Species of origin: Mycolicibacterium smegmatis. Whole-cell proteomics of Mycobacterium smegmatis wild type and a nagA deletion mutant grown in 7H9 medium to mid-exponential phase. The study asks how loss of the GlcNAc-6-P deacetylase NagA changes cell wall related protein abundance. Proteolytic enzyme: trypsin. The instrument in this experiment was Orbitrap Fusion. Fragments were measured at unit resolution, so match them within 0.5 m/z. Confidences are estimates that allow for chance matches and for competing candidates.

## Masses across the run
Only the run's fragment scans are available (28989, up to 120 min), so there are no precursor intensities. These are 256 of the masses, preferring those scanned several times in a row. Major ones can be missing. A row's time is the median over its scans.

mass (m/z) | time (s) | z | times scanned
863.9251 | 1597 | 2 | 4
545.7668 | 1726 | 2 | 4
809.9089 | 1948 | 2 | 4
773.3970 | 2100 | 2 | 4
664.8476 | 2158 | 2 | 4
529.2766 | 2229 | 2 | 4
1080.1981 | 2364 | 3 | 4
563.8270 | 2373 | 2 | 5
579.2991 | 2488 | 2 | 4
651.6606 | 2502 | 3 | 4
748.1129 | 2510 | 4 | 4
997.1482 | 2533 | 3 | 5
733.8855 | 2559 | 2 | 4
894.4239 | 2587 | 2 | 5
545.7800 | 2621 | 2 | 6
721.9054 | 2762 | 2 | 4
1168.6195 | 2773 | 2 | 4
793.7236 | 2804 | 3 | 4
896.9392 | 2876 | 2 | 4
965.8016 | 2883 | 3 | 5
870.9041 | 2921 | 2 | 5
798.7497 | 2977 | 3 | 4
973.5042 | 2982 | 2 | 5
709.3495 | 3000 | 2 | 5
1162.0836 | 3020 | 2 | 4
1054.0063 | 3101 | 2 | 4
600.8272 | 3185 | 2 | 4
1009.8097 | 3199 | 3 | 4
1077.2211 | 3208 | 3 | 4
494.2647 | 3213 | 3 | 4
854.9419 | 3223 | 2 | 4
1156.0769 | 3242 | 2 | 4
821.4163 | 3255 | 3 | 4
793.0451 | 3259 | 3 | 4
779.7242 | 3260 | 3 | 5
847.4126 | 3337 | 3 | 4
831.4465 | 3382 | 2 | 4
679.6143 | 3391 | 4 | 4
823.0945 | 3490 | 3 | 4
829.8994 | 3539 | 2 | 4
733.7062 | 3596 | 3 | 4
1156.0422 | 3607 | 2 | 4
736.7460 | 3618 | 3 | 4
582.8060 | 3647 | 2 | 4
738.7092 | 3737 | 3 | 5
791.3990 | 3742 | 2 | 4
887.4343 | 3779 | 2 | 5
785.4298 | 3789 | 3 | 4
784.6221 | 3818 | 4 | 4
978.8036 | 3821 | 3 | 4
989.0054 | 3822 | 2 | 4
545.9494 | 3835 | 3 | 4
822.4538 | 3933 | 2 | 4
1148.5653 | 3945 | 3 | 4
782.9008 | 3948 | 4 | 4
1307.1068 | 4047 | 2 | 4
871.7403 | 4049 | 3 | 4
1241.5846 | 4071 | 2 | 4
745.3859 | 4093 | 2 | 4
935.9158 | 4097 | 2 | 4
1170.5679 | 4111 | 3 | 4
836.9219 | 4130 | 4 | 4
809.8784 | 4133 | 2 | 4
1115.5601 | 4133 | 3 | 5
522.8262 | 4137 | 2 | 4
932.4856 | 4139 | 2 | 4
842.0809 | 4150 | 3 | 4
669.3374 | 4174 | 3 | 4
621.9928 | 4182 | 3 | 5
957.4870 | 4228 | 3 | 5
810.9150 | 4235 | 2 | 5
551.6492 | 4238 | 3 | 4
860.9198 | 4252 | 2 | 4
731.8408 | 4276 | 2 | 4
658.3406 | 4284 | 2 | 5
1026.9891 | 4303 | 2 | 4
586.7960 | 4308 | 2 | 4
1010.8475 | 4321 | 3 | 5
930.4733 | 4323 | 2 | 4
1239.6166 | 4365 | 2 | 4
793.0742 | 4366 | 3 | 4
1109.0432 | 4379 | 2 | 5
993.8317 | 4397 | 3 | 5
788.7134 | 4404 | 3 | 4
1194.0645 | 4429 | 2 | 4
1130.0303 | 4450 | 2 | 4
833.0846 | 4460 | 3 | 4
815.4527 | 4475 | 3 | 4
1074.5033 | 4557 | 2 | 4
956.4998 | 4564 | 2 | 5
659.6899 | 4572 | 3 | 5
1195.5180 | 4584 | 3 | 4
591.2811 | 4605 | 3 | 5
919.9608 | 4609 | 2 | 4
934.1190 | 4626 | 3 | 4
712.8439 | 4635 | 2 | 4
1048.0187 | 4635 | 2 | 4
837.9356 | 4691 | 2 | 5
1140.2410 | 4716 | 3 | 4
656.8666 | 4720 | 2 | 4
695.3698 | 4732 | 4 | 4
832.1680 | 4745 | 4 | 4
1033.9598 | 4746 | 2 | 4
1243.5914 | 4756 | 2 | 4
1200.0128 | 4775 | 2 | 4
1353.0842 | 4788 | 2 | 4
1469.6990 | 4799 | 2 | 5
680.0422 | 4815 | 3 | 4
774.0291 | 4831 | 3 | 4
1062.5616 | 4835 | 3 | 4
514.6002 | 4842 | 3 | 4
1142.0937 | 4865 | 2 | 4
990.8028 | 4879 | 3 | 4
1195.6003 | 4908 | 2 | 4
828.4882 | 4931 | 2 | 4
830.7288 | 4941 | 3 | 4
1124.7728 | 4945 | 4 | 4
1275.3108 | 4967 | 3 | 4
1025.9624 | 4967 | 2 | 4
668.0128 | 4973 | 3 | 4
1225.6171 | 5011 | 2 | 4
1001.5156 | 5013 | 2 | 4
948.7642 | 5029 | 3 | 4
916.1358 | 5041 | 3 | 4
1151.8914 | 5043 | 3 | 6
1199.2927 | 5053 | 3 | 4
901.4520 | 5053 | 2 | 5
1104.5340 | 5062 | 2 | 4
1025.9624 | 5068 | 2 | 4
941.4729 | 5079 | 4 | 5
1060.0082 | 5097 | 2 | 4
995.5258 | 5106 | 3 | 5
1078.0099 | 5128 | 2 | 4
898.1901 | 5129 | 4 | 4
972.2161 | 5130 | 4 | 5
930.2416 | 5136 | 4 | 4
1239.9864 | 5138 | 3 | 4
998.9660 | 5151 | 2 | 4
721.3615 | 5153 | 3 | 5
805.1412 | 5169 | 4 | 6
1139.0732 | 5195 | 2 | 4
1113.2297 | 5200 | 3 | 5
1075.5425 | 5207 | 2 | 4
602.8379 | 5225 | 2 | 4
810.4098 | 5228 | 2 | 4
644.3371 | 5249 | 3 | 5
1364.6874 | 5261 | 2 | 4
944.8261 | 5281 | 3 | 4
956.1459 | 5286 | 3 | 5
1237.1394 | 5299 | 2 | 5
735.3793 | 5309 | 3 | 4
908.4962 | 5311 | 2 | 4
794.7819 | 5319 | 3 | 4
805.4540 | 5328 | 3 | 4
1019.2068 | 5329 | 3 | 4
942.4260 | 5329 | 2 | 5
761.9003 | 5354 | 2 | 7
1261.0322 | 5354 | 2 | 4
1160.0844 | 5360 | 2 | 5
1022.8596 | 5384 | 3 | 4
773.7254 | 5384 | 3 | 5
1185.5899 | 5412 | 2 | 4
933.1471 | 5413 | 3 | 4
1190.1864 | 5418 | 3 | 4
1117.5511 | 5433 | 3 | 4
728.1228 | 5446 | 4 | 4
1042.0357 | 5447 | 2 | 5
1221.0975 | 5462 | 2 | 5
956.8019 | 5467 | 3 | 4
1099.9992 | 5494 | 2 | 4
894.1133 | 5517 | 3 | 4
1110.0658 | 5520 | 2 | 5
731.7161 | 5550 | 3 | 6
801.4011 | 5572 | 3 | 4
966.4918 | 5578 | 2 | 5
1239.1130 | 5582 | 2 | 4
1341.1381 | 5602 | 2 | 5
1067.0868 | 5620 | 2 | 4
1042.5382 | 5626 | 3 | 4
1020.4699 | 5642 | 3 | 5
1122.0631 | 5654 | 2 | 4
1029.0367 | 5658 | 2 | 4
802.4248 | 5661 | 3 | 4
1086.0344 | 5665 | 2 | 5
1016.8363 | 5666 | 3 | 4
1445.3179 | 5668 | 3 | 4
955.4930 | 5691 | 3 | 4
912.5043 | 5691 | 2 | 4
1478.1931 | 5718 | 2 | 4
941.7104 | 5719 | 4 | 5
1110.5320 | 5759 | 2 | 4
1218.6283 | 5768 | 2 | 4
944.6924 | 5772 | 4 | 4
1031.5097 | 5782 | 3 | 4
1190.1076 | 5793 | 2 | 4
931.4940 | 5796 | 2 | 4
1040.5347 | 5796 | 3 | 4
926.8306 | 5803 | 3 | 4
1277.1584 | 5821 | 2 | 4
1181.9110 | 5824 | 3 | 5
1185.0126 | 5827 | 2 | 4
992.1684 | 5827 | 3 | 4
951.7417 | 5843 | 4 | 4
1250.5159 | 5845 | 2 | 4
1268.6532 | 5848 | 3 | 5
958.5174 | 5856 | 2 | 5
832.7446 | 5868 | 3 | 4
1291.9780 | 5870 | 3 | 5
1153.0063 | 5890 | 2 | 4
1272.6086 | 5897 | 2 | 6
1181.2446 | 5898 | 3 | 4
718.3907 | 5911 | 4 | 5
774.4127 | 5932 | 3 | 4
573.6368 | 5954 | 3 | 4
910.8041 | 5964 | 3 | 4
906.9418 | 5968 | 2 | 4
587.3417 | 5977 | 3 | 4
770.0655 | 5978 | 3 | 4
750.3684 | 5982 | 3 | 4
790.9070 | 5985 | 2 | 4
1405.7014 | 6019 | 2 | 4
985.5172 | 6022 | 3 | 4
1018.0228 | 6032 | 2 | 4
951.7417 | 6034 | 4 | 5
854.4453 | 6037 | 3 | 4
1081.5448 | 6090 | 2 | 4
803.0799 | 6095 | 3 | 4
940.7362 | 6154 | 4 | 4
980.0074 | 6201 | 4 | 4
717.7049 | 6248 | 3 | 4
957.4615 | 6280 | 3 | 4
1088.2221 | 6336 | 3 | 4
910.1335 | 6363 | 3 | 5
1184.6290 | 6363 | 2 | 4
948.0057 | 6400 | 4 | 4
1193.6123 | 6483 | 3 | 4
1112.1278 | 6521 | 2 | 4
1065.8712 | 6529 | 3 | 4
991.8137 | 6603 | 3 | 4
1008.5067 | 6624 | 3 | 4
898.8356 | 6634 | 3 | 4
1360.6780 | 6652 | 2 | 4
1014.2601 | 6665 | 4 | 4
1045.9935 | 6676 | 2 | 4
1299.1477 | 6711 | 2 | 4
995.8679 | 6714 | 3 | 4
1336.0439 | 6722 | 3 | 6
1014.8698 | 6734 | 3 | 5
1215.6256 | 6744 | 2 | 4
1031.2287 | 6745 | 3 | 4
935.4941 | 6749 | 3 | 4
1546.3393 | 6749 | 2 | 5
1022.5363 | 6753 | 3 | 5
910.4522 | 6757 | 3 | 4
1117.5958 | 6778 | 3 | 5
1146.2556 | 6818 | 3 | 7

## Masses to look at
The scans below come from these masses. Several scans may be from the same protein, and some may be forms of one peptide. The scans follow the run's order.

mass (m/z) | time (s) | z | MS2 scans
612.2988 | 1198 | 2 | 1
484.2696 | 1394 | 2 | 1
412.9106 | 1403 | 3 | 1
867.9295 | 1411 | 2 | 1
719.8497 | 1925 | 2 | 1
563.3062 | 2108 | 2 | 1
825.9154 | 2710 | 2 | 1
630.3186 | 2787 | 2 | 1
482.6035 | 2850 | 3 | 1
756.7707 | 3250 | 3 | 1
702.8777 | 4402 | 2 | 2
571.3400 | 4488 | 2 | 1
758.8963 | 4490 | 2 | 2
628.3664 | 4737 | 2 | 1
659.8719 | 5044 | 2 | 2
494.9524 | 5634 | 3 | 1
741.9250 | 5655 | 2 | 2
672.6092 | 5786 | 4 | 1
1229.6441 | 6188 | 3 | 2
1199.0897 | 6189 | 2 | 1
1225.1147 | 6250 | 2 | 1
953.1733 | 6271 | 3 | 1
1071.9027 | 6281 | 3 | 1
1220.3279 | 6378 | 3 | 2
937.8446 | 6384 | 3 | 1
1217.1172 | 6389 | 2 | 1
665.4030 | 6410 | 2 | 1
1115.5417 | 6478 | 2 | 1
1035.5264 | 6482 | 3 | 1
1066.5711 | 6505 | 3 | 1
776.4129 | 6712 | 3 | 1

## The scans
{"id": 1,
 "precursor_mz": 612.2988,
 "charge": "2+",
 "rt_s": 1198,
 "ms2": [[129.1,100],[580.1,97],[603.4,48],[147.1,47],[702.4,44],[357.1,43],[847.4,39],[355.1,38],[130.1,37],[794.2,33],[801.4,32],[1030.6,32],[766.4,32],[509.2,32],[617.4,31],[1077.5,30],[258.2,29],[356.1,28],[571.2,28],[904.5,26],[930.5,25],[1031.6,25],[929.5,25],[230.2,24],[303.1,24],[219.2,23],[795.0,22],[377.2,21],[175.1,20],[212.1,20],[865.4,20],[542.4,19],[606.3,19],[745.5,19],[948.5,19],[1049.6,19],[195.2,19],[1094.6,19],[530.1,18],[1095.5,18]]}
Assigned peaks:
ion	m/z
y1 +K	147.1
y3 +TE	377.2
y8	904.5
b5	617.4
b7 +TE	847.4
b8 +T	948.5
b9 +E	1077.5
y1-H2O	129.1
y2-H2O	258.2
b2-NH3	303.1
b8-H2O	930.5
a9	1049.6
precursor-H2O^2	603.4
Hits:
1. YRAPETETEK (99%)
Protein: Linear gramicidin synthetase subunit D (mps2, Q3L891)

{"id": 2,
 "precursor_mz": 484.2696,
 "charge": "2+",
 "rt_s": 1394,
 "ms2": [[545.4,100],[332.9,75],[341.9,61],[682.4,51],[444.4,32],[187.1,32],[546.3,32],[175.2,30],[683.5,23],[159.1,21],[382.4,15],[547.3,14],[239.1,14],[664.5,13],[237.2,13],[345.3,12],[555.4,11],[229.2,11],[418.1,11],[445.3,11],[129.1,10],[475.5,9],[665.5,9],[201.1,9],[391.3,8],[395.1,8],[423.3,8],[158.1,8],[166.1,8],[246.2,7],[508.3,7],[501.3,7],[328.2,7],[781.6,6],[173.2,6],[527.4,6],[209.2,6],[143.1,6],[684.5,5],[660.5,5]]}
Assigned peaks:
ion	m/z
y1 +R	175.2
y2 +A	246.2
y3 +V	345.3
y4 +V	444.4
y5 +T	545.4
y6 +H	682.4
y6^2	341.9
y7 +V	781.6
y7^2	391.3
b2 +DA	187.1
b4 +VH	423.3
y1-NH3	158.1
y2-NH3	229.2
y3-NH3	328.2
y5-H2O	527.4
y6-H2O	664.5
y6-H2O^2	332.9
y7-H2O^2	382.4
a2	159.1
precursor-H2O^2	475.5
y4 isotope	445.3
y5 isotope	546.3
y6 isotope	683.5
Hits:
1. DAVHTVVAR (99%)
Protein: Linear gramicidin synthetase subunit D (mps2, Q3L891)

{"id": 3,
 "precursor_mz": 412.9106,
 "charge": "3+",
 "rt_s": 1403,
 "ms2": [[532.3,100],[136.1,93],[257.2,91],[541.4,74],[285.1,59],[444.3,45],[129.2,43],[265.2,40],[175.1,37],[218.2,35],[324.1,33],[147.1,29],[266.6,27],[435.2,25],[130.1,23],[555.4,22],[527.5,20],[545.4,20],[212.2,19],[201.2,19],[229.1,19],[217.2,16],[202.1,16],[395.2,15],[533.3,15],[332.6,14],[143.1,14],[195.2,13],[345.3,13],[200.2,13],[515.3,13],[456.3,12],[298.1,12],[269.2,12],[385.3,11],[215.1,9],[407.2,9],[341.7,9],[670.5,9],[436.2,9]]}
Compared with scan 2, the neutral mass is about 269.19 Da heavier. The peaks in common include that scan's y1, y3, y4, y5 and y6^2. Shifted by that mass: that scan's b2 to 456.3 (b4 here).
Assigned peaks:
ion	m/z
y1 +R	175.1
y3 +VA	345.3
y4 +V	444.3
y5 +T	545.4
y6^2 +H	341.7
y8^3 +AV	285.1
b2^2 +LR	136.1
b3 +D	385.3
b4 +A	456.3
b5 +V	555.4
b7^3 +HT	265.2
b10^2 +VVA	532.3
b5-H2O^2	269.2
y2-NH3 or b4^2	229.1
precursor-H2O^3	407.2
Hits:
1. LRDAVHTVVAR (99%)
Protein: Linear gramicidin synthetase subunit D (mps2, Q3L891)

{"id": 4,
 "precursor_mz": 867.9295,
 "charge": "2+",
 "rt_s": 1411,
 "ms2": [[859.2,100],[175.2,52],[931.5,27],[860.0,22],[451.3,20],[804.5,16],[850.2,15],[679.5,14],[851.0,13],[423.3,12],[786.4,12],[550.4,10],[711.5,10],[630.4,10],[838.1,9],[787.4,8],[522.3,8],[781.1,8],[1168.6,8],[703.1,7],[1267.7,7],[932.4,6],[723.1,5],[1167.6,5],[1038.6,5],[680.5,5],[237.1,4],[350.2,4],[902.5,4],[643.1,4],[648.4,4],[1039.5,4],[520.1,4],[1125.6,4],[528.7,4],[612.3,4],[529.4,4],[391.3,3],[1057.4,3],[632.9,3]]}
Assigned peaks:
ion	m/z
y1 +R	175.2
y3 +TD	391.3
y7	804.5
y9^2 +HD	528.7
y11^2 +VE	643.1
y12^2 +H	711.5
b4	451.3
b5 +V	550.4
b6 +E	679.5
b8 +HD	931.5
y7-H2O	786.4
y8-NH3	902.5
y9-H2O	1038.6
y10-H2O	1167.6
y10-NH3	1168.6
y11-NH3	1267.7
a4	423.3
a5	522.3
precursor-H2O^2	859.2
b6 isotope	680.5
b8 isotope	932.4
Hits:
1. LSLHVEHDAGERTDR (99%)
Protein: Linear gramicidin synthetase subunit D (mps2, Q3L891)

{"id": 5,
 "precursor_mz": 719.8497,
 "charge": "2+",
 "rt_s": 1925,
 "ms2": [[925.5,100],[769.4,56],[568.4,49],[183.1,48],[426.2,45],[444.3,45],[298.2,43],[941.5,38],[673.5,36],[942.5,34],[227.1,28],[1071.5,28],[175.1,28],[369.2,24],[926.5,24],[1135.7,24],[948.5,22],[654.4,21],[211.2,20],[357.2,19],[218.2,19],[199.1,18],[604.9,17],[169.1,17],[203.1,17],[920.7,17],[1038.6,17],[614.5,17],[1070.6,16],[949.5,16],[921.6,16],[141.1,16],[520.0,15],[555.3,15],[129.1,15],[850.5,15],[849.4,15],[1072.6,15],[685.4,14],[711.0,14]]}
Assigned peaks:
ion	m/z
y3 +HGR	369.2
y4 +G	426.2
y5 +E	555.3
y6 +V	654.4
y7 +D	769.4
y9 +GV	925.5
y10 +I	1038.6
y10^2	520.0
y11 +P	1135.7
y11^2	568.4
b2 +SD	203.1
b11	1070.6
y8-H2O	850.5
a2 or y1	175.1
precursor-H2O^2	711.0
y9 isotope	926.5
Hits:
1. SDTPIGVDVEGHGR (99%)
Protein: Linear gramicidin synthetase subunit D (mps2, Q3L891)

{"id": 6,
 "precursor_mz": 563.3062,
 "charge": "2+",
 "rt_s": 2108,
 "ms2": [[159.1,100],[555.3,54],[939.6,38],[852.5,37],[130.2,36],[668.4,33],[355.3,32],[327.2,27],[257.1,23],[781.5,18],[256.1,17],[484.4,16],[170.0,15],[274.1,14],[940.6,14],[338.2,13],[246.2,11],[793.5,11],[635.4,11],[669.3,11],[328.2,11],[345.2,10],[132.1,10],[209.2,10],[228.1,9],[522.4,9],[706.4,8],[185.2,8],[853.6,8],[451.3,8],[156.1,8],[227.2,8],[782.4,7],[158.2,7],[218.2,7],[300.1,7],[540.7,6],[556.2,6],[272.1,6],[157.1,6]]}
Assigned peaks:
ion	m/z
y2 +AK	218.2
y3 +H	355.3
y4 +E	484.4
y5 +A	555.3
y6 +L	668.4
y7 +L	781.5
y8 +A	852.5
y9 +S	939.6
b2 +WS	274.1
b3 +A	345.2
y1-NH3	130.2
y3-NH3	338.2
b2-H2O	256.1
b2-NH3	257.1
b3-H2O	327.2
a2	246.2
y5 isotope	556.2
y6 isotope	669.3
y7 isotope	782.4
y8 isotope	853.6
y9 isotope	940.6
Hits:
1. WSALLAEHAK (99%)
Protein: Linear gramicidin synthetase subunit D (mps2, Q3L891)

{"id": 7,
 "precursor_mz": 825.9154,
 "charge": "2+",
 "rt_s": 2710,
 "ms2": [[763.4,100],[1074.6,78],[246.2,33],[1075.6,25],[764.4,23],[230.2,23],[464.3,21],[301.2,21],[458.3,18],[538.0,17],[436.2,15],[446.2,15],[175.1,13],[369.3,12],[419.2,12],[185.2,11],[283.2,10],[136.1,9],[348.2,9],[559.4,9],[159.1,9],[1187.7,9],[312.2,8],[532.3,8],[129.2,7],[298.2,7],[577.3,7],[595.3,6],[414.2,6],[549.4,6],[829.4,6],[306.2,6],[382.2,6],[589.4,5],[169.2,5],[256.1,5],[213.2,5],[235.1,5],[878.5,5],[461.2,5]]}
Assigned peaks:
ion	m/z
y1 +R	175.1
y2 +A	246.2
y4 +PD	458.3
y5 +H	595.3
y7 +PA	763.4
y8 +D	878.5
y10 +PV	1074.6
y10^2	538.0
y11 +L	1187.7
b2 +TG	159.1
b3 +A	230.2
b4 +A	301.2
b5 +Y	464.3
b3-NH3	213.2
b4-H2O	283.2
b5-H2O	446.2
b6-H2O	559.4
a5	436.2
a6	549.4
imm Y	136.1
y7 isotope	764.4
y10 isotope	1075.6
Hits:
1. TGAAYLPVDPAHPDAR (99%)
Protein: Linear gramicidin synthetase subunit D (mps2, Q3L891)

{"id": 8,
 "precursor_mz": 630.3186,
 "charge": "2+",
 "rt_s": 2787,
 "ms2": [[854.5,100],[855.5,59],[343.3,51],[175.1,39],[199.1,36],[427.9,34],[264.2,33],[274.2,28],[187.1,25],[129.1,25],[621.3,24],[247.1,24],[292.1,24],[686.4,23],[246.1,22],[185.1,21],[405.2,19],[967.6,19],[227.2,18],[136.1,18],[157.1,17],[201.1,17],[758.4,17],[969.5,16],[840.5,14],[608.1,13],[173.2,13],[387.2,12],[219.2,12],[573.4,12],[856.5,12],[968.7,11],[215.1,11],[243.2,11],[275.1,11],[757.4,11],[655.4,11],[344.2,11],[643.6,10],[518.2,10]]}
Assigned peaks:
ion	m/z
y1 +R	175.1
y2 +A	246.1
y3 +P	343.3
y5 +DD	573.4
y6 +I	686.4
b2 +LL	227.2
y1-H2O	157.1
a2	199.1
precursor-H2O^2	621.3
Hits:
1. LLEAM[Oxidation]IDDPAR (99%)
Protein: Linear gramicidin synthetase subunit D (mps2, Q3L891)

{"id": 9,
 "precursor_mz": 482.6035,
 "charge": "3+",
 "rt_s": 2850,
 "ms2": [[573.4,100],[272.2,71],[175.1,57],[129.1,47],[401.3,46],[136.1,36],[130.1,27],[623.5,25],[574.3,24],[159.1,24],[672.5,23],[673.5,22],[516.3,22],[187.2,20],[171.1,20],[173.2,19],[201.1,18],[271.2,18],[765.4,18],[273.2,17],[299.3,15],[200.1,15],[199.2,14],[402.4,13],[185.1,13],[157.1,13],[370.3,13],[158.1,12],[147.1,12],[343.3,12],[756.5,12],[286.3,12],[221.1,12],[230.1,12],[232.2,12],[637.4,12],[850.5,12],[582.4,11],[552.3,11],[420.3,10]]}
Assigned peaks:
ion	m/z
y1 +R	175.1
y3 +LL	401.3
y3^2	201.1
y4 +D	516.3
y5 +G	573.4
y6 +V	672.5
b2 +AK	200.1
b3 +V	299.3
y1-H2O	157.1
a3 or y2-NH3	271.2
y3 isotope	402.4
Hits:
1. AKVSADTTVGDLLR (99%)
Protein: Linear gramicidin synthetase subunit D (mps2, Q3L891)

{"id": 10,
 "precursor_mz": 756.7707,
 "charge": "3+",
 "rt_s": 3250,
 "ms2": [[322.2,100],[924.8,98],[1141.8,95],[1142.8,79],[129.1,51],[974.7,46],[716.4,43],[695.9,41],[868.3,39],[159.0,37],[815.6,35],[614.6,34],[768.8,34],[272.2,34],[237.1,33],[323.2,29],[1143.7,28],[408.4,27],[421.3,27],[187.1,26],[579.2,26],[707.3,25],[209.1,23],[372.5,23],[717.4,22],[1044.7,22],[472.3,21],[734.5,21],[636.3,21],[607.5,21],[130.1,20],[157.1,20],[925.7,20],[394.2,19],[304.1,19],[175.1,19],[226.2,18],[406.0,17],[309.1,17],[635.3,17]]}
Assigned peaks:
ion	m/z
y1 +R	175.1
y2 +P	272.2
y6	716.4
y7 +V	815.6
y7^2	408.4
y10 +GAT	1044.7
y11 +P	1141.8
y12^2 +K	635.3
y17^2	868.3
y17^3	579.2
y18^2 +L	924.8
y20^3 +HV	695.9
b3 +LAH	322.2
b4 +V	421.3
b7 +LAE	734.5
y1-H2O or a2	157.1
y6 isotope	717.4
y11 isotope	1142.8
Hits:
1. LAHVLAEHGAKPGATVAFLIPR (99%)
Protein: Linear gramicidin synthetase subunit D (mps2, Q3L891)

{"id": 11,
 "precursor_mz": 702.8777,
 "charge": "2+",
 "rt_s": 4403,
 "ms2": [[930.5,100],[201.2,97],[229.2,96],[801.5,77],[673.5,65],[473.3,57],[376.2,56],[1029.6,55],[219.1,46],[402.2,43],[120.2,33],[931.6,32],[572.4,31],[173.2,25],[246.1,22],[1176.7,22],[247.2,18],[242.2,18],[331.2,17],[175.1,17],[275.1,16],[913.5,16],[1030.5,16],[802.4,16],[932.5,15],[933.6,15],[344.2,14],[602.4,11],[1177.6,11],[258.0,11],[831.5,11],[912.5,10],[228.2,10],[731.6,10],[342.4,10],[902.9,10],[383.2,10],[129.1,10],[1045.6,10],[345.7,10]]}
Assigned peaks:
ion	m/z
y1 +R	175.1
y2 +A	246.1
y4 +GV	402.2
y5 +A	473.3
y6 +V	572.4
y7 +T	673.5
y8 +Q	801.5
y9 +E	930.5
y10 +V	1029.6
y11 +F	1176.7
b2 +DI	229.2
b3 +F	376.2
y2-H2O	228.2
y9-H2O	912.5
y9-NH3	913.5
a2	201.2
imm F	120.2
y8 isotope	802.4
y9 isotope	931.6
y10 isotope	1030.5
y11 isotope	1177.6
Hits:
1. DIFVEQTVAGVAR (99%)
Protein: Linear gramicidin synthetase subunit D (mps2, Q3L891)

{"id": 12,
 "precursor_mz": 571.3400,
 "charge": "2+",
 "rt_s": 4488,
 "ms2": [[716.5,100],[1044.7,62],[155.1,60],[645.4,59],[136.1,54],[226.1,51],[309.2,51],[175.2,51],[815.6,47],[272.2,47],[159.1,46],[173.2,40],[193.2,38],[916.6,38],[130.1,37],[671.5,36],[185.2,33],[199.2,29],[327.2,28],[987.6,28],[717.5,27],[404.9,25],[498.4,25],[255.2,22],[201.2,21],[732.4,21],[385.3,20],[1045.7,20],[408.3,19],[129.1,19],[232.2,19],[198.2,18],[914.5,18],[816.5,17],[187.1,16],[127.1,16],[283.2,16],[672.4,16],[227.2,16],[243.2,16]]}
Against scan 10, the neutral mass is about 1126.62 Da lighter. Shared peaks include that scan's y1, y2, y6, y7 and y10.
Assigned peaks:
ion	m/z
y1 +R	175.2
y2 +P	272.2
y3 +I	385.3
y4 +L	498.4
y5 +F	645.4
y6 +A	716.5
y7 +V	815.6
y8 +T	916.6
y9 +A	987.6
y10 +G	1044.7
b2 +PG	155.1
b3 +A	226.1
b4 +T	327.2
y2-NH3	255.2
b4-H2O	309.2
a2	127.1
a3	198.2
b5-H2O or y7^2	408.3
y6 isotope	717.5
y7 isotope	816.5
y10 isotope	1045.7
Hits:
1. PGATVAFLIPR (99%)
Protein: Linear gramicidin synthetase subunit D (mps2, Q3L891)

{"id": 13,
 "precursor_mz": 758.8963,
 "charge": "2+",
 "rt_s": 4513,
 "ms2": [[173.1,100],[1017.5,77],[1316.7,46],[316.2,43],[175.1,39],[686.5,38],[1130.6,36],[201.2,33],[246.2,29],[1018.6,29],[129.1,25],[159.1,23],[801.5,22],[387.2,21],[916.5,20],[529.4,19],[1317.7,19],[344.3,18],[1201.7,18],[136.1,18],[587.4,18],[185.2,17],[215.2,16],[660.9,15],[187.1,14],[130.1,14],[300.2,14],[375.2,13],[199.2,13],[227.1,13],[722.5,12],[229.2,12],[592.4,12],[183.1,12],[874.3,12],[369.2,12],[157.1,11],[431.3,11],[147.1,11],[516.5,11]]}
Assigned peaks:
ion	m/z
y1 +R	175.1
y2 +A	246.2
y3 +E	375.2
y5 +LV	587.4
y6 +V	686.5
y7 +D	801.5
y8 +D	916.5
y9 +T	1017.5
y10 +L	1130.6
y11 +A	1201.7
y12 +D	1316.7
b2 +TV	201.2
b3 +D	316.2
b4 +A	387.2
y1-H2O	157.1
y2-NH3	229.2
y11-H2O^2	592.4
b2-H2O	183.1
b4-H2O	369.2
a2	173.1
y9 isotope	1018.6
y12 isotope	1317.7
Hits:
1. TVDALTDDVLVEAR (99%)
Protein: Linear gramicidin synthetase subunit D (mps2, Q3L891)

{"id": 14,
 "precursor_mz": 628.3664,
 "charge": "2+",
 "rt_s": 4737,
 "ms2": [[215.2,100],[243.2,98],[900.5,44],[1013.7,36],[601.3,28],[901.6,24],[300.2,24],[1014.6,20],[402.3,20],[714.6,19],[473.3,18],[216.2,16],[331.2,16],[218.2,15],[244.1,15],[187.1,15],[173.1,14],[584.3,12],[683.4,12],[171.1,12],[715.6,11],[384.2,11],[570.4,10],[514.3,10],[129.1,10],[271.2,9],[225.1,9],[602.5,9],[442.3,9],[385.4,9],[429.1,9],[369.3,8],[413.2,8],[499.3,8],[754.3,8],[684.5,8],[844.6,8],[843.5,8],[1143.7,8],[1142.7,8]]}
Assigned peaks:
ion	m/z
y2 +AK	218.2
y3 +L	331.2
y4 +A	402.3
y5 +A	473.3
y6 +Q	601.3
y7 +I	714.6
y8 +E	843.5
y9 +G	900.5
y10 +L	1013.7
y11 +E	1142.7
b2 +IE	243.2
b4 +LG	413.2
y1-H2O	129.1
y4-H2O	384.2
y6-NH3	584.3
b2-H2O	225.1
a2	215.2
a5	514.3
y6 isotope	602.5
y7 isotope	715.6
y9 isotope	901.6
y10 isotope	1014.6
Hits:
1. IELGEIQAALAK (99%)
Protein: Linear gramicidin synthetase subunit D (mps2, Q3L891)

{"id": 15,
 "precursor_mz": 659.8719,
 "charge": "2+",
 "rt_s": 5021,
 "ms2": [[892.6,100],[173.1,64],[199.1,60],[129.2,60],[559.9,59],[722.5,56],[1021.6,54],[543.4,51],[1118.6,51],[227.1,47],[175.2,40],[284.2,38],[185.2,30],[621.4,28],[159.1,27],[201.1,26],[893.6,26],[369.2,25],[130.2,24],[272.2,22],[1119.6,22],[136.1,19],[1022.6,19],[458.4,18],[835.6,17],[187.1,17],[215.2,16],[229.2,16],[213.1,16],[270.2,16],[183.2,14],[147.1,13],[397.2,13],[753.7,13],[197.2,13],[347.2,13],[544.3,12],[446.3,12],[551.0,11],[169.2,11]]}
Assigned peaks:
ion	m/z
y1 +R	175.2
y4 +GLL	458.4
y5 +Y	621.4
y6 +T	722.5
y7 +L	835.6
y8 +G	892.6
y9 +E	1021.6
y10 +P	1118.6
y10^2	559.9
b2 +SL	201.1
y10-H2O^2	551.0
b2-H2O	183.2
a2	173.1
a3 or y2-H2O	270.2
imm Y	136.1
y8 isotope	893.6
y9 isotope	1022.6
y10 isotope	1119.6
Hits:
1. SLPEGLTYGLLR (99%)
Protein: Linear gramicidin synthetase subunit D (mps2, Q3L891)

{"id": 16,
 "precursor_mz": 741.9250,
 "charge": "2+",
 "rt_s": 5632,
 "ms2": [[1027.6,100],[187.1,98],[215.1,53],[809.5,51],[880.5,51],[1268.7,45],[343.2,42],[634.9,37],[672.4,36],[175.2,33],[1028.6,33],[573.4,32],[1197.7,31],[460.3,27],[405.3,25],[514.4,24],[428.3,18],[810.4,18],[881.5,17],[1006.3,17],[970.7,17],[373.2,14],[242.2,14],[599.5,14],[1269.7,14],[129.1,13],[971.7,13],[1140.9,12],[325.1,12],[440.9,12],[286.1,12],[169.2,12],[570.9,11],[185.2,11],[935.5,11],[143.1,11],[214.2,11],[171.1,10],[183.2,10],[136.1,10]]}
Assigned peaks:
ion	m/z
y1 +R	175.2
y4 +GVE	460.3
y5 +L	573.4
y6 +V	672.4
y7 +H	809.5
y7^2	405.3
y8 +A	880.5
y8^2	440.9
y9 +F	1027.6
y9^2	514.4
y10 +I	1140.9
y10^2	570.9
y11 +G	1197.7
y11^2	599.5
y12 +A	1268.7
y12^2	634.9
b2 +TL	215.1
b4 +AG	343.2
b4-H2O	325.1
a2	187.1
a5	428.3
b3 or y2-H2O	286.1
y7 isotope	810.4
y8 isotope	881.5
y9 isotope	1028.6
y12 isotope	1269.7
Hits:
1. TLAGIFAHVLGVER (99%)
Protein: Linear gramicidin synthetase subunit D (mps2, Q3L891)

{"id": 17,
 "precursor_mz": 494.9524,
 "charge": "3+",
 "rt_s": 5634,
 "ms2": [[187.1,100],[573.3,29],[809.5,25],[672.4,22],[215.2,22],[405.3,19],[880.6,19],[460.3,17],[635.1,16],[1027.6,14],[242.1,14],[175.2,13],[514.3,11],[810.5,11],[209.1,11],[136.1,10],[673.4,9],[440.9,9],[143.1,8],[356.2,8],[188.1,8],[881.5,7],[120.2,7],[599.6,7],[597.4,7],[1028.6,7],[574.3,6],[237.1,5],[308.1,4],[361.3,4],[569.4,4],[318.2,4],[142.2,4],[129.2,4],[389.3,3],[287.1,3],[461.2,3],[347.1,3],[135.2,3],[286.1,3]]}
Same neutral mass as scan 16, at another charge and at about the same time. Recurring here: that scan's y7, y7^2, y8, y8^2, y9, y9^2, y11^2 and y12^2.
Assigned peaks:
ion	m/z
y1 +R	175.2
y4 +GVE	460.3
y5 +L	573.3
y6 +V	672.4
y7 +H	809.5
y7^2	405.3
y8 +A	880.6
y8^2	440.9
y9 +F	1027.6
y9^2	514.3
y11^2 +GI	599.6
y12^2 +A	635.1
b2 +TL	215.2
a2	187.1
imm F	120.2
y4 isotope	461.2
y5 isotope	574.3
y6 isotope	673.4
y7 isotope	810.5
y8 isotope	881.5
y9 isotope	1028.6
Hits:
1. TLAGIFAHVLGVER (99%)
Protein: Linear gramicidin synthetase subunit D (mps2, Q3L891)

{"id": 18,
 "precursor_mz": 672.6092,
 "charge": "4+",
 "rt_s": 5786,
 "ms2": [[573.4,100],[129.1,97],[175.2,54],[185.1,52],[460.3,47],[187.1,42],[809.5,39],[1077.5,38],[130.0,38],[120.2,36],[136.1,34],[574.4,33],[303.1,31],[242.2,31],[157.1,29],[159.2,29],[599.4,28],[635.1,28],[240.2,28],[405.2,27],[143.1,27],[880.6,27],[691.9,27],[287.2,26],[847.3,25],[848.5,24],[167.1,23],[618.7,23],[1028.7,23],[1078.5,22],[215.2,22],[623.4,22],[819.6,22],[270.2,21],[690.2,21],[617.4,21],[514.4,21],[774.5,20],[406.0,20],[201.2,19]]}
Relative to scan 16, the neutral mass is about 1204.57 Da heavier. Recurring here: that scan's y1, y4, y5, y7, y7^2, y8, y9^2 and y12^2.
Assigned peaks:
ion	m/z
y1 +R	175.2
y4 +GVE	460.3
y5 +L	573.4
y7 +HV	809.5
y7^2	405.2
y8 +A	880.6
y9^2 +F	514.4
y12^2 +AGI	635.1
y13^2 +L	691.9
b5	617.4
b7 +TE	847.3
b9 +TE	1077.5
b14^2	774.5
y1-H2O	157.1
b2-NH3	303.1
y2-NH3 or y5^2	287.2
y11^2 or b5-H2O	599.4
imm F	120.2
imm Y	136.1
y5 isotope	574.4
b9 isotope	1078.5
Hits:
1. YRAPETETEKTLAGIFAHVLGVER (99%)
Protein: Linear gramicidin synthetase subunit D (mps2, Q3L891)

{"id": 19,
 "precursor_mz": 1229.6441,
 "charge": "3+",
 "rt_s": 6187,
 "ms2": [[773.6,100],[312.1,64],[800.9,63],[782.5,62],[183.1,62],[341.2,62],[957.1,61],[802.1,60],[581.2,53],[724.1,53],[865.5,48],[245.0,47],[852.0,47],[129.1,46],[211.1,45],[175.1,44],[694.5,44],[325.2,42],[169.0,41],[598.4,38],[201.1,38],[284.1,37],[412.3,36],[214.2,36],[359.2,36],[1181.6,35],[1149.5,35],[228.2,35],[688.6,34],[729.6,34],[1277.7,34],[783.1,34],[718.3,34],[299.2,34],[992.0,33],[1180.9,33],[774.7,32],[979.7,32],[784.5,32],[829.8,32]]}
Assigned peaks:
ion	m/z
y1 +R	175.1
y5	581.2
y6 +H	718.3
y7 +F	865.5
y23^2	1277.7
y30^3	1149.5
b13^2	782.5
y2-H2O	228.2
a2	214.2
Hits:
1. QIDELSQRYDVTDVLPLTPVQQGLLFHSTFAR (60%)
Protein: Linear gramicidin synthetase subunit D (mps2, Q3L891), if the peptide is right

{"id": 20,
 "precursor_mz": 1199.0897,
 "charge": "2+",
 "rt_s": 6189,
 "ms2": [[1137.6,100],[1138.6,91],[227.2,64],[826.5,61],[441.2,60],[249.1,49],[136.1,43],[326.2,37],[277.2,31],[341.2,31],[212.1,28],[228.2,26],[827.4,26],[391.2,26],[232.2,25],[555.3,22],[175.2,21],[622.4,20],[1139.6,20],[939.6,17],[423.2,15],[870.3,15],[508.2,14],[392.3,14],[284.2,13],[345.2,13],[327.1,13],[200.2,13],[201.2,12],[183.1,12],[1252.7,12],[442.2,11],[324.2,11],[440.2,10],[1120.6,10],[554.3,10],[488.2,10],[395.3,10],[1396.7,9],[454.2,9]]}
Assigned peaks:
ion	m/z
y1 +R	175.2
y2 +G	232.2
y3 +L	345.2
y4 +Y	508.2
y5 +N	622.4
y7 +GF	826.5
y8 +I	939.6
y10 +PT	1137.6
y11 +D	1252.7
y13 +GS	1396.7
b2 +YL	277.2
b3 +N	391.2
b4 +P	488.2
y10-NH3	1120.6
a2	249.1
y7 isotope	827.4
y10 isotope	1138.6
Hits:
1. YLNPEVDLGGSDPTIGFNYLGR (99%)
Protein: Linear gramicidin synthetase subunit D (mps2, Q3L891)

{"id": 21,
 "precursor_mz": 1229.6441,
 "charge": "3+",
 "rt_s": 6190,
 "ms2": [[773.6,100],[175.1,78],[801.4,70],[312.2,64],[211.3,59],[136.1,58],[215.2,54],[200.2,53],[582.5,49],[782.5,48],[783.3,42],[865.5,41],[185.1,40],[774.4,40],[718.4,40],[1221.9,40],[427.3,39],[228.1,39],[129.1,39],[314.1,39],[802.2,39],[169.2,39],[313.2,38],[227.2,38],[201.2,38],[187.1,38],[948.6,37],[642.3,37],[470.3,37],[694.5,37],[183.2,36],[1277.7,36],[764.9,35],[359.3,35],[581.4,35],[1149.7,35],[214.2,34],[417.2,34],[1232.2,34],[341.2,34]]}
Assigned peaks:
ion	m/z
y1 +R	175.1
y5	581.4
y6 +H	718.4
y7 +F	865.5
y23^2	1277.7
b13^2	782.5
y2-H2O	228.1
a2	214.2
imm Y	136.1
Hits:
1. QIDELSQRYDVTDVLPLTPVQQGLLFHSTFAR (60%)
Protein: Linear gramicidin synthetase subunit D (mps2, Q3L891), if the peptide is right

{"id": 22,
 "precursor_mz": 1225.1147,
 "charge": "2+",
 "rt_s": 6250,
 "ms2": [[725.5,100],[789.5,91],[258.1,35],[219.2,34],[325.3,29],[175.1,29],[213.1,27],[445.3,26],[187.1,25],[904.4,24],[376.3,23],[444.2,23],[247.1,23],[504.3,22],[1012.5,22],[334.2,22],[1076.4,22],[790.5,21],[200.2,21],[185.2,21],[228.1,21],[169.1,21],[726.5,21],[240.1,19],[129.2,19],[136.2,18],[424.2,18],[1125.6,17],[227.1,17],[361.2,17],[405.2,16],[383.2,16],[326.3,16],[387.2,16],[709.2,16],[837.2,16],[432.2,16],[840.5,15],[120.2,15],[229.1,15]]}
Assigned peaks:
ion	m/z
y1 +R	175.1
y2 +W	361.2
y3 +A	432.2
y6 +PM[Oxidation]I	789.5
y7 +D	904.4
y9 +TA	1076.4
b2 +FV	247.1
b3 +E	376.3
b4 +Q	504.3
a2	219.2
y6 isotope	790.5
Hits:
1. FVEQFGEPVQVLTADPM[Oxidation]IAWR (99%)
Protein: Linear gramicidin synthetase subunit D (mps2, Q3L891)

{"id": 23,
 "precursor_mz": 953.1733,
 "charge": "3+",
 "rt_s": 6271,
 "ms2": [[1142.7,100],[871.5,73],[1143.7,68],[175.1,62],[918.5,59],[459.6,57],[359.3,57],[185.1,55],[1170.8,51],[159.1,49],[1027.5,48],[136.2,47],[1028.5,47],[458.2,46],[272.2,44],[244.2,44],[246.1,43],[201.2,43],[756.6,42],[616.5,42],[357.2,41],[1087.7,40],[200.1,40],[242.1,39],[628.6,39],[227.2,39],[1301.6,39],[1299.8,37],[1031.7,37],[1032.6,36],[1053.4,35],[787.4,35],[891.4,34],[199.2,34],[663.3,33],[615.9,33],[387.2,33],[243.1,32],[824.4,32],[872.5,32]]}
Assigned peaks:
ion	m/z
y1 +R	175.1
y2 +A	246.1
y3 +I	359.3
y4 +V	458.2
y6 +AV	628.6
y7 +Q	756.6
y8 +D	871.5
y10 +GV	1027.5
y11 +D	1142.7
b8	918.5
b9 +I	1031.7
b11^2 +QA	615.9
b12 +A	1301.6
imm Y	136.2
y8 isotope	872.5
y11 isotope	1143.7
Hits:
1. GYRIELGEIQAALSDVDGVDQAVVIAR (99%)
Protein: Linear gramicidin synthetase subunit D (mps2, Q3L891)

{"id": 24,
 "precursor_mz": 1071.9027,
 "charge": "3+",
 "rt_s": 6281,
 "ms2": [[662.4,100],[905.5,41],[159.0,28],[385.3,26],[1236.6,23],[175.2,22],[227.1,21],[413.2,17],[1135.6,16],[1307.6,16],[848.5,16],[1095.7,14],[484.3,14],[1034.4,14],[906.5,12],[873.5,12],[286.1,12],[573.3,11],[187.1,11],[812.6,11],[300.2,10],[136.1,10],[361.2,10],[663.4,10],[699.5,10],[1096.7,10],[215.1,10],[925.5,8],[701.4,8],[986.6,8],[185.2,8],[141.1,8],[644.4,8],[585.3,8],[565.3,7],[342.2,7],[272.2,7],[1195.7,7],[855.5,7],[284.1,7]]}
Assigned peaks:
ion	m/z
y1 +R	175.2
y3 +PI	385.3
y4 +V	484.3
y5 +T	585.3
y6 +N	699.5
y7 +I	812.6
y8 +L	925.5
y10 +GL	1095.7
b2 +DV	215.1
b3 +A	286.1
b7	662.4
b9 +VS	848.5
b10 +G	905.5
b6-H2O	573.3
b7-H2O	644.4
a2	187.1
b7 isotope	663.4
b10 isotope	906.5
y10 isotope	1096.7
Hits:
1. DVAFGTAVSGRPADLAGAESM[Oxidation]VGLLINTVPIR (90%)
Protein: Linear gramicidin synthetase subunit D (mps2, Q3L891)

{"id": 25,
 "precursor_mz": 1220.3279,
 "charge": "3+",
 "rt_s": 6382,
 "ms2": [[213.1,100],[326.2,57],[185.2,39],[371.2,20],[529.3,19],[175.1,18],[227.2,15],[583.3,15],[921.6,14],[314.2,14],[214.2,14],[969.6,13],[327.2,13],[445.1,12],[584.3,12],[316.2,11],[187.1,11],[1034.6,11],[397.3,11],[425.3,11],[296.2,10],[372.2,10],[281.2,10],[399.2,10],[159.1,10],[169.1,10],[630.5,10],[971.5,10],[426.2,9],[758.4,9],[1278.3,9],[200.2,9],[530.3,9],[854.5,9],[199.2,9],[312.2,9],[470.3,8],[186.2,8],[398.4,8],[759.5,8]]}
Assigned peaks:
ion	m/z
y1 +R	175.1
y5	529.3
y6 +T	630.5
y7 +Q	758.4
y8 +Y	921.6
y9 +L	1034.6
b2 +LV	213.1
b3 +I	326.2
b4 +V	425.3
b19^2	971.5
a2	185.2
a4	397.3
Hits:
1. LVIVPESIAGSPDDLHALLVSEGVNVLYQTPSAVR (90%)
Protein: Linear gramicidin synthetase subunit D (mps2, Q3L891)

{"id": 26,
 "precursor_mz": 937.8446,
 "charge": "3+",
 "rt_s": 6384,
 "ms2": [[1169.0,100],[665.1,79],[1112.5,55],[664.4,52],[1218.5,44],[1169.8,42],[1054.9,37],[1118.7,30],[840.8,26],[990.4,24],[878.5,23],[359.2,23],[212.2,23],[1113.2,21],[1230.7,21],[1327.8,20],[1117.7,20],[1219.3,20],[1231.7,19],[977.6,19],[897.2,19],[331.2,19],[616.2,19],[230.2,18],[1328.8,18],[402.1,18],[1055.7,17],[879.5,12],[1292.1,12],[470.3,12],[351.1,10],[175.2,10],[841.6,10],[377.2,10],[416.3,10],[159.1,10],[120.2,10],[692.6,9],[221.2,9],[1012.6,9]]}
Assigned peaks:
ion	m/z
y1 +R	175.2
y4 +LAG	416.3
y6 +LY	692.6
y8 +GE	878.5
y9 +V	977.6
y12 +PGV	1230.7
y12^2	616.2
y13 +P	1327.8
y13^2	664.4
y16^2 +RPV	840.8
y17^2 +L	897.2
y18^2 +W	990.4
y19^2 +E	1054.9
y20^2 +D	1112.5
y21^2 +L	1169.0
y22^2 +V	1218.5
y23^2 +F	1292.1
b3 +GAT	230.2
b4 +F	377.2
b3-H2O	212.2
b4-H2O	359.2
imm F	120.2
imm W	159.1
y8 isotope	879.5
y12 isotope	1231.7
y13 isotope	1328.8
Hits:
1. GATFVLDEWLRPVPPGVVGELYLAGR (99%)
Protein: Linear gramicidin synthetase subunit D (mps2, Q3L891)

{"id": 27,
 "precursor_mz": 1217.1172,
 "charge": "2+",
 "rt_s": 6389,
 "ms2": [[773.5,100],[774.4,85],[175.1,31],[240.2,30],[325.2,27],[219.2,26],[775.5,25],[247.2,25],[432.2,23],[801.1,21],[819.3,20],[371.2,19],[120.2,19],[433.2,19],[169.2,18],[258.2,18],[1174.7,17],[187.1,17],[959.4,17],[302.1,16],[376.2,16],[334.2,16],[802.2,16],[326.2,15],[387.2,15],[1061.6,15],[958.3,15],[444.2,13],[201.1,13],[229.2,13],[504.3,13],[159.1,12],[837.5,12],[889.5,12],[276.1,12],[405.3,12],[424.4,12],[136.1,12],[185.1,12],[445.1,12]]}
Relative to scan 22, this peptide measures about 16.00 Da lighter. The peaks in common include that scan's b2, b3, b4, y1 and y3. Shifted by that mass: scan 22's y6 to 773.5.
Assigned peaks:
ion	m/z
y1 +R	175.1
y3 +AW	432.2
y6 +PMI	773.5
y8 +AD	959.4
b2 +FV	247.2
b3 +E	376.2
b4 +Q	504.3
b7 +FGE	837.5
b2-H2O	229.2
b7-H2O	819.3
a2	219.2
imm W	159.1
Hits:
1. FVEQFGEPVQVLTADPMIAWR (90%)
Protein: Linear gramicidin synthetase subunit D (mps2, Q3L891)

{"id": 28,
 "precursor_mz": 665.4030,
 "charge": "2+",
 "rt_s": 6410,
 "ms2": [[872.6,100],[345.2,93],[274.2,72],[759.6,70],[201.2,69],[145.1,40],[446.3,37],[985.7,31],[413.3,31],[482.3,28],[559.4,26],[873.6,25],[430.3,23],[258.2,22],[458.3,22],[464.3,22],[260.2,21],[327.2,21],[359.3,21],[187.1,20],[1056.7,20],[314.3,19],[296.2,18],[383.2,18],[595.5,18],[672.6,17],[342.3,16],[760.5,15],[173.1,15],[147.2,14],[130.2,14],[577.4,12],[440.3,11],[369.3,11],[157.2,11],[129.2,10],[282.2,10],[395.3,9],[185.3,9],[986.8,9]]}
Assigned peaks:
ion	m/z
y1 +K	147.2
y2 +L	260.2
y3 +V	359.3
y4 +S	446.3
y5 +L	559.4
y6 +I	672.6
y7 +S	759.6
y8 +L	872.6
y9 +I	985.7
y10 +A	1056.7
b2 +SG	145.1
b3 +E	274.2
b4 +A	345.2
b5 +I	458.3
y1-H2O	129.2
y1-NH3	130.2
y3-NH3	342.3
b4-H2O	327.2
b5-H2O	440.3
a5	430.3
y7 isotope	760.5
y8 isotope	873.6
y9 isotope	986.8
Hits:
1. SGEAILSILSVLK (99%)
Protein: Linear gramicidin synthetase subunit D (mps2, Q3L891)

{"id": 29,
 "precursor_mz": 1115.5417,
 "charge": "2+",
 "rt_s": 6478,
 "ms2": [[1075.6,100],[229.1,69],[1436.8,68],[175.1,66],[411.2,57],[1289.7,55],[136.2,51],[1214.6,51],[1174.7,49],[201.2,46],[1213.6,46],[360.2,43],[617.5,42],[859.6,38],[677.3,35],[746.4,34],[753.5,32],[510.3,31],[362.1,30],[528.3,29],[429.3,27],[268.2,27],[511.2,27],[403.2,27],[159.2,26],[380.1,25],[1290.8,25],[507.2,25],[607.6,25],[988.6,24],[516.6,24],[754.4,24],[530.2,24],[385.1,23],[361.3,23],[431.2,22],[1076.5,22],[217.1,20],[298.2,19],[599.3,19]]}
Assigned peaks:
ion	m/z
y1 +R	175.1
y3 +ID	403.2
y5 +TL	617.5
y6 +E	746.4
y7 +I	859.6
y8 +E	988.6
y9 +S	1075.6
y10 +V	1174.7
y11 +D	1289.7
y12 +F	1436.8
b2 +VE	229.1
b4 +YD	507.2
y3-H2O	385.1
y5-H2O	599.3
b6-H2O	677.3
a2	201.2
imm Y	136.2
y9 isotope	1076.5
y11 isotope	1290.8
Hits:
1. VEYDTSVFDVSEIETLIDR (99%)
Protein: Linear gramicidin synthetase subunit D (mps2, Q3L891)

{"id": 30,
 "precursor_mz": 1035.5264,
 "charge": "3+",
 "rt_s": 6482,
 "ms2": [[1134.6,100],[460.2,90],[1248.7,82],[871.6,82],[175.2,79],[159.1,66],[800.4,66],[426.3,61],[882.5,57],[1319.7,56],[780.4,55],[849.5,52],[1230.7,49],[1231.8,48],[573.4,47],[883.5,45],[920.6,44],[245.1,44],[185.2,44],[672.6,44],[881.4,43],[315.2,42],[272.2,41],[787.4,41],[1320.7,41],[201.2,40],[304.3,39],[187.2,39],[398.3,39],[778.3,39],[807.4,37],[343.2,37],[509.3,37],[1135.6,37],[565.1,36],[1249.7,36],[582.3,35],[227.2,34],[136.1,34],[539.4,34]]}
Assigned peaks:
ion	m/z
y1 +R	175.2
y2 +E	304.3
y4 +GV	460.2
y5 +L	573.4
y6 +V	672.6
y7 +Q	800.4
y8 +A	871.6
y11 +DVY	1248.7
y12 +A	1319.7
b2 +SA	159.1
b7	778.3
b8 +A	849.5
b11 +PST	1134.6
b15^2	780.4
imm Y	136.1
b11 isotope	1135.6
y11 isotope	1249.7
y12 isotope	1320.7
Hits:
1. SAANDYRAPSTPAEQILADVYAQVLGVER (99%)
Protein: Linear gramicidin synthetase subunit D (mps2, Q3L891)

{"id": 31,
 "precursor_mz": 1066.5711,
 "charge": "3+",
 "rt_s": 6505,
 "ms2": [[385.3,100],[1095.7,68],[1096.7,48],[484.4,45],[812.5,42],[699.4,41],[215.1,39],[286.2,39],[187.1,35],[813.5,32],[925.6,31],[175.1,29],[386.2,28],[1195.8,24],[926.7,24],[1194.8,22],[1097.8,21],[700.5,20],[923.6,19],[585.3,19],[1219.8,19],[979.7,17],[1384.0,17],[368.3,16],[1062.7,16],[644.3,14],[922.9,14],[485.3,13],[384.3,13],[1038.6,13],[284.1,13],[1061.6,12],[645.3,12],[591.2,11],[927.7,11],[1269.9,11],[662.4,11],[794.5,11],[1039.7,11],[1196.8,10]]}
Against scan 24, this peptide measures about 15.99 Da lighter. Shared peaks include that scan's y1, y3, y4, y5, y6, y7, y8 and y10.
Assigned peaks:
ion	m/z
y1 +R	175.1
y3 +PI	385.3
y4 +V	484.4
y5 +T	585.3
y6 +N	699.4
y7 +I	812.5
y8 +L	925.6
y9 +L	1038.6
y10 +G	1095.7
y11 +V	1194.8
y28^3	922.9
b2 +DV	215.1
b3 +A	286.2
b6 +FGT	591.2
b7 +A	662.4
b11	1061.6
y3-NH3	368.3
y7-H2O	794.5
b7-H2O	644.3
a2	187.1
y3 isotope	386.2
y4 isotope	485.3
y6 isotope	700.5
y8 isotope	926.7
y9 isotope	1039.7
y10 isotope	1096.7
Hits:
1. DVAFGTAVSGRPADLAGAESMVGLLINTVPIR (99%)
Protein: Linear gramicidin synthetase subunit D (mps2, Q3L891)

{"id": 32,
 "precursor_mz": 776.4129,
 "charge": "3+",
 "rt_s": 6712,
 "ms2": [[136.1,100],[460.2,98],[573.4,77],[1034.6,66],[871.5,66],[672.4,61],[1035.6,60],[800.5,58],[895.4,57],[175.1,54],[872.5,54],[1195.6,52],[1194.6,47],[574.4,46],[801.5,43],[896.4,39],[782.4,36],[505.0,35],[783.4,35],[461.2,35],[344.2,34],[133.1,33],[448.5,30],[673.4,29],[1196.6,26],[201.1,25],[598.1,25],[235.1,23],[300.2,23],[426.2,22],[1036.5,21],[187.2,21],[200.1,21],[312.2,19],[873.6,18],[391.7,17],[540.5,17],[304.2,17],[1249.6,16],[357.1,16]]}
Relative to scan 30, the neutral mass is about 777.34 Da lighter. Shared peaks include scan 30's y1, y2, y4, y5, y6, y7 and y8. Moved by the same mass: that scan's b11 to 357.1 (b4 here).
Assigned peaks:
ion	m/z
y1 +R	175.1
y2 +E	304.2
y4 +GV	460.2
y5 +L	573.4
y6 +V	672.4
y7 +Q	800.5
y8 +A	871.5
y9 +Y	1034.6
b4	357.1
b8	782.4
b9 +I	895.4
b11^2 +LA	540.5
b12 +D	1194.6
b12^2	598.1
a5	426.2
imm Y	136.1
y4 isotope	461.2
y6 isotope	673.4
b9 isotope	896.4
Hits:
1. APSTPAEQILADVYAQVLGVER (99%)
Protein: Linear gramicidin synthetase subunit D (mps2, Q3L891)

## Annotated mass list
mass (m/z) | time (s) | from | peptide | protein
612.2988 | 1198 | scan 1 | YRAPETETEK | mps2
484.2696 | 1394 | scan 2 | DAVHTVVAR | mps2
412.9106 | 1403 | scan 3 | LRDAVHTVVAR | mps2
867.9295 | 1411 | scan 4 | LSLHVEHDAGERTDR | mps2
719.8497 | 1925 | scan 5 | SDTPIGVDVEGHGR | mps2
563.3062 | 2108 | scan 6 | WSALLAEHAK | mps2
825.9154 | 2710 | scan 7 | TGAAYLPVDPAHPDAR | mps2
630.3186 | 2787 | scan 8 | LLEAM[Oxidation]IDDPAR | mps2
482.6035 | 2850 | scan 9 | AKVSADTTVGDLLR | mps2
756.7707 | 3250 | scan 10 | LAHVLAEHGAKPGATVAFLIPR | mps2
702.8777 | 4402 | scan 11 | DIFVEQTVAGVAR | mps2
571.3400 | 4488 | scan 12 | PGATVAFLIPR | mps2
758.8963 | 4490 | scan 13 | TVDALTDDVLVEAR | mps2
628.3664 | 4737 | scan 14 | IELGEIQAALAK | mps2
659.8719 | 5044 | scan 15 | SLPEGLTYGLLR | mps2
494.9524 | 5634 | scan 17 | TLAGIFAHVLGVER | mps2
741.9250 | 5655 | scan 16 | TLAGIFAHVLGVER | mps2
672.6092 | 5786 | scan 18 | YRAPETETEKTLAGIFAHVLGVER | mps2
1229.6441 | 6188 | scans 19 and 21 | QIDELSQRYDVTDVLPLTPVQQGLLFHSTFAR (uncertain) | mps2, if the peptide is right
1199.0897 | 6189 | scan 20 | YLNPEVDLGGSDPTIGFNYLGR | mps2
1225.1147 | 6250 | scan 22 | FVEQFGEPVQVLTADPM[Oxidation]IAWR | mps2
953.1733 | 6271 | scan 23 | GYRIELGEIQAALSDVDGVDQAVVIAR | mps2
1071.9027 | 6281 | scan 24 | DVAFGTAVSGRPADLAGAESM[Oxidation]VGLLINTVPIR | mps2
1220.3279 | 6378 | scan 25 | LVIVPESIAGSPDDLHALLVSEGVNVLYQTPSAVR | mps2
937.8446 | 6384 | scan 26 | GATFVLDEWLRPVPPGVVGELYLAGR | mps2
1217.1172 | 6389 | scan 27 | FVEQFGEPVQVLTADPMIAWR | mps2
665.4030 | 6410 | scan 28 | SGEAILSILSVLK | mps2
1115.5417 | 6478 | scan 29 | VEYDTSVFDVSEIETLIDR | mps2
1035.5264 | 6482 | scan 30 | SAANDYRAPSTPAEQILADVYAQVLGVER | mps2
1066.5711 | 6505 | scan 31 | DVAFGTAVSGRPADLAGAESMVGLLINTVPIR | mps2
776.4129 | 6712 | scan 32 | APSTPAEQILADVYAQVLGVER | mps2

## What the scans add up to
- Scans 1, 2, 3, 4, 5, 6, 7, 8, 9, 10, 11, 12, 13, 14, 15, 16, 17, 18, 20, 22, 23, 24, 25, 26, 27, 28, 29, 30, 31 and 32: 27 peptides of Linear gramicidin synthetase subunit D (mps2, Q3L891). These scans cover residues 79-129, 438-449, 526-554, 589-601, 701-714, 782-791, 871-884, 939-972, 1134-1144, 1152-1172, 1344-1389, 1470-1488, 1492-1502, 1744-1778, 1846-1871, 1929-1955, 2024-2047 and 2093-2107 of its 2559 residues. Scans 19 and 21 may belong here too.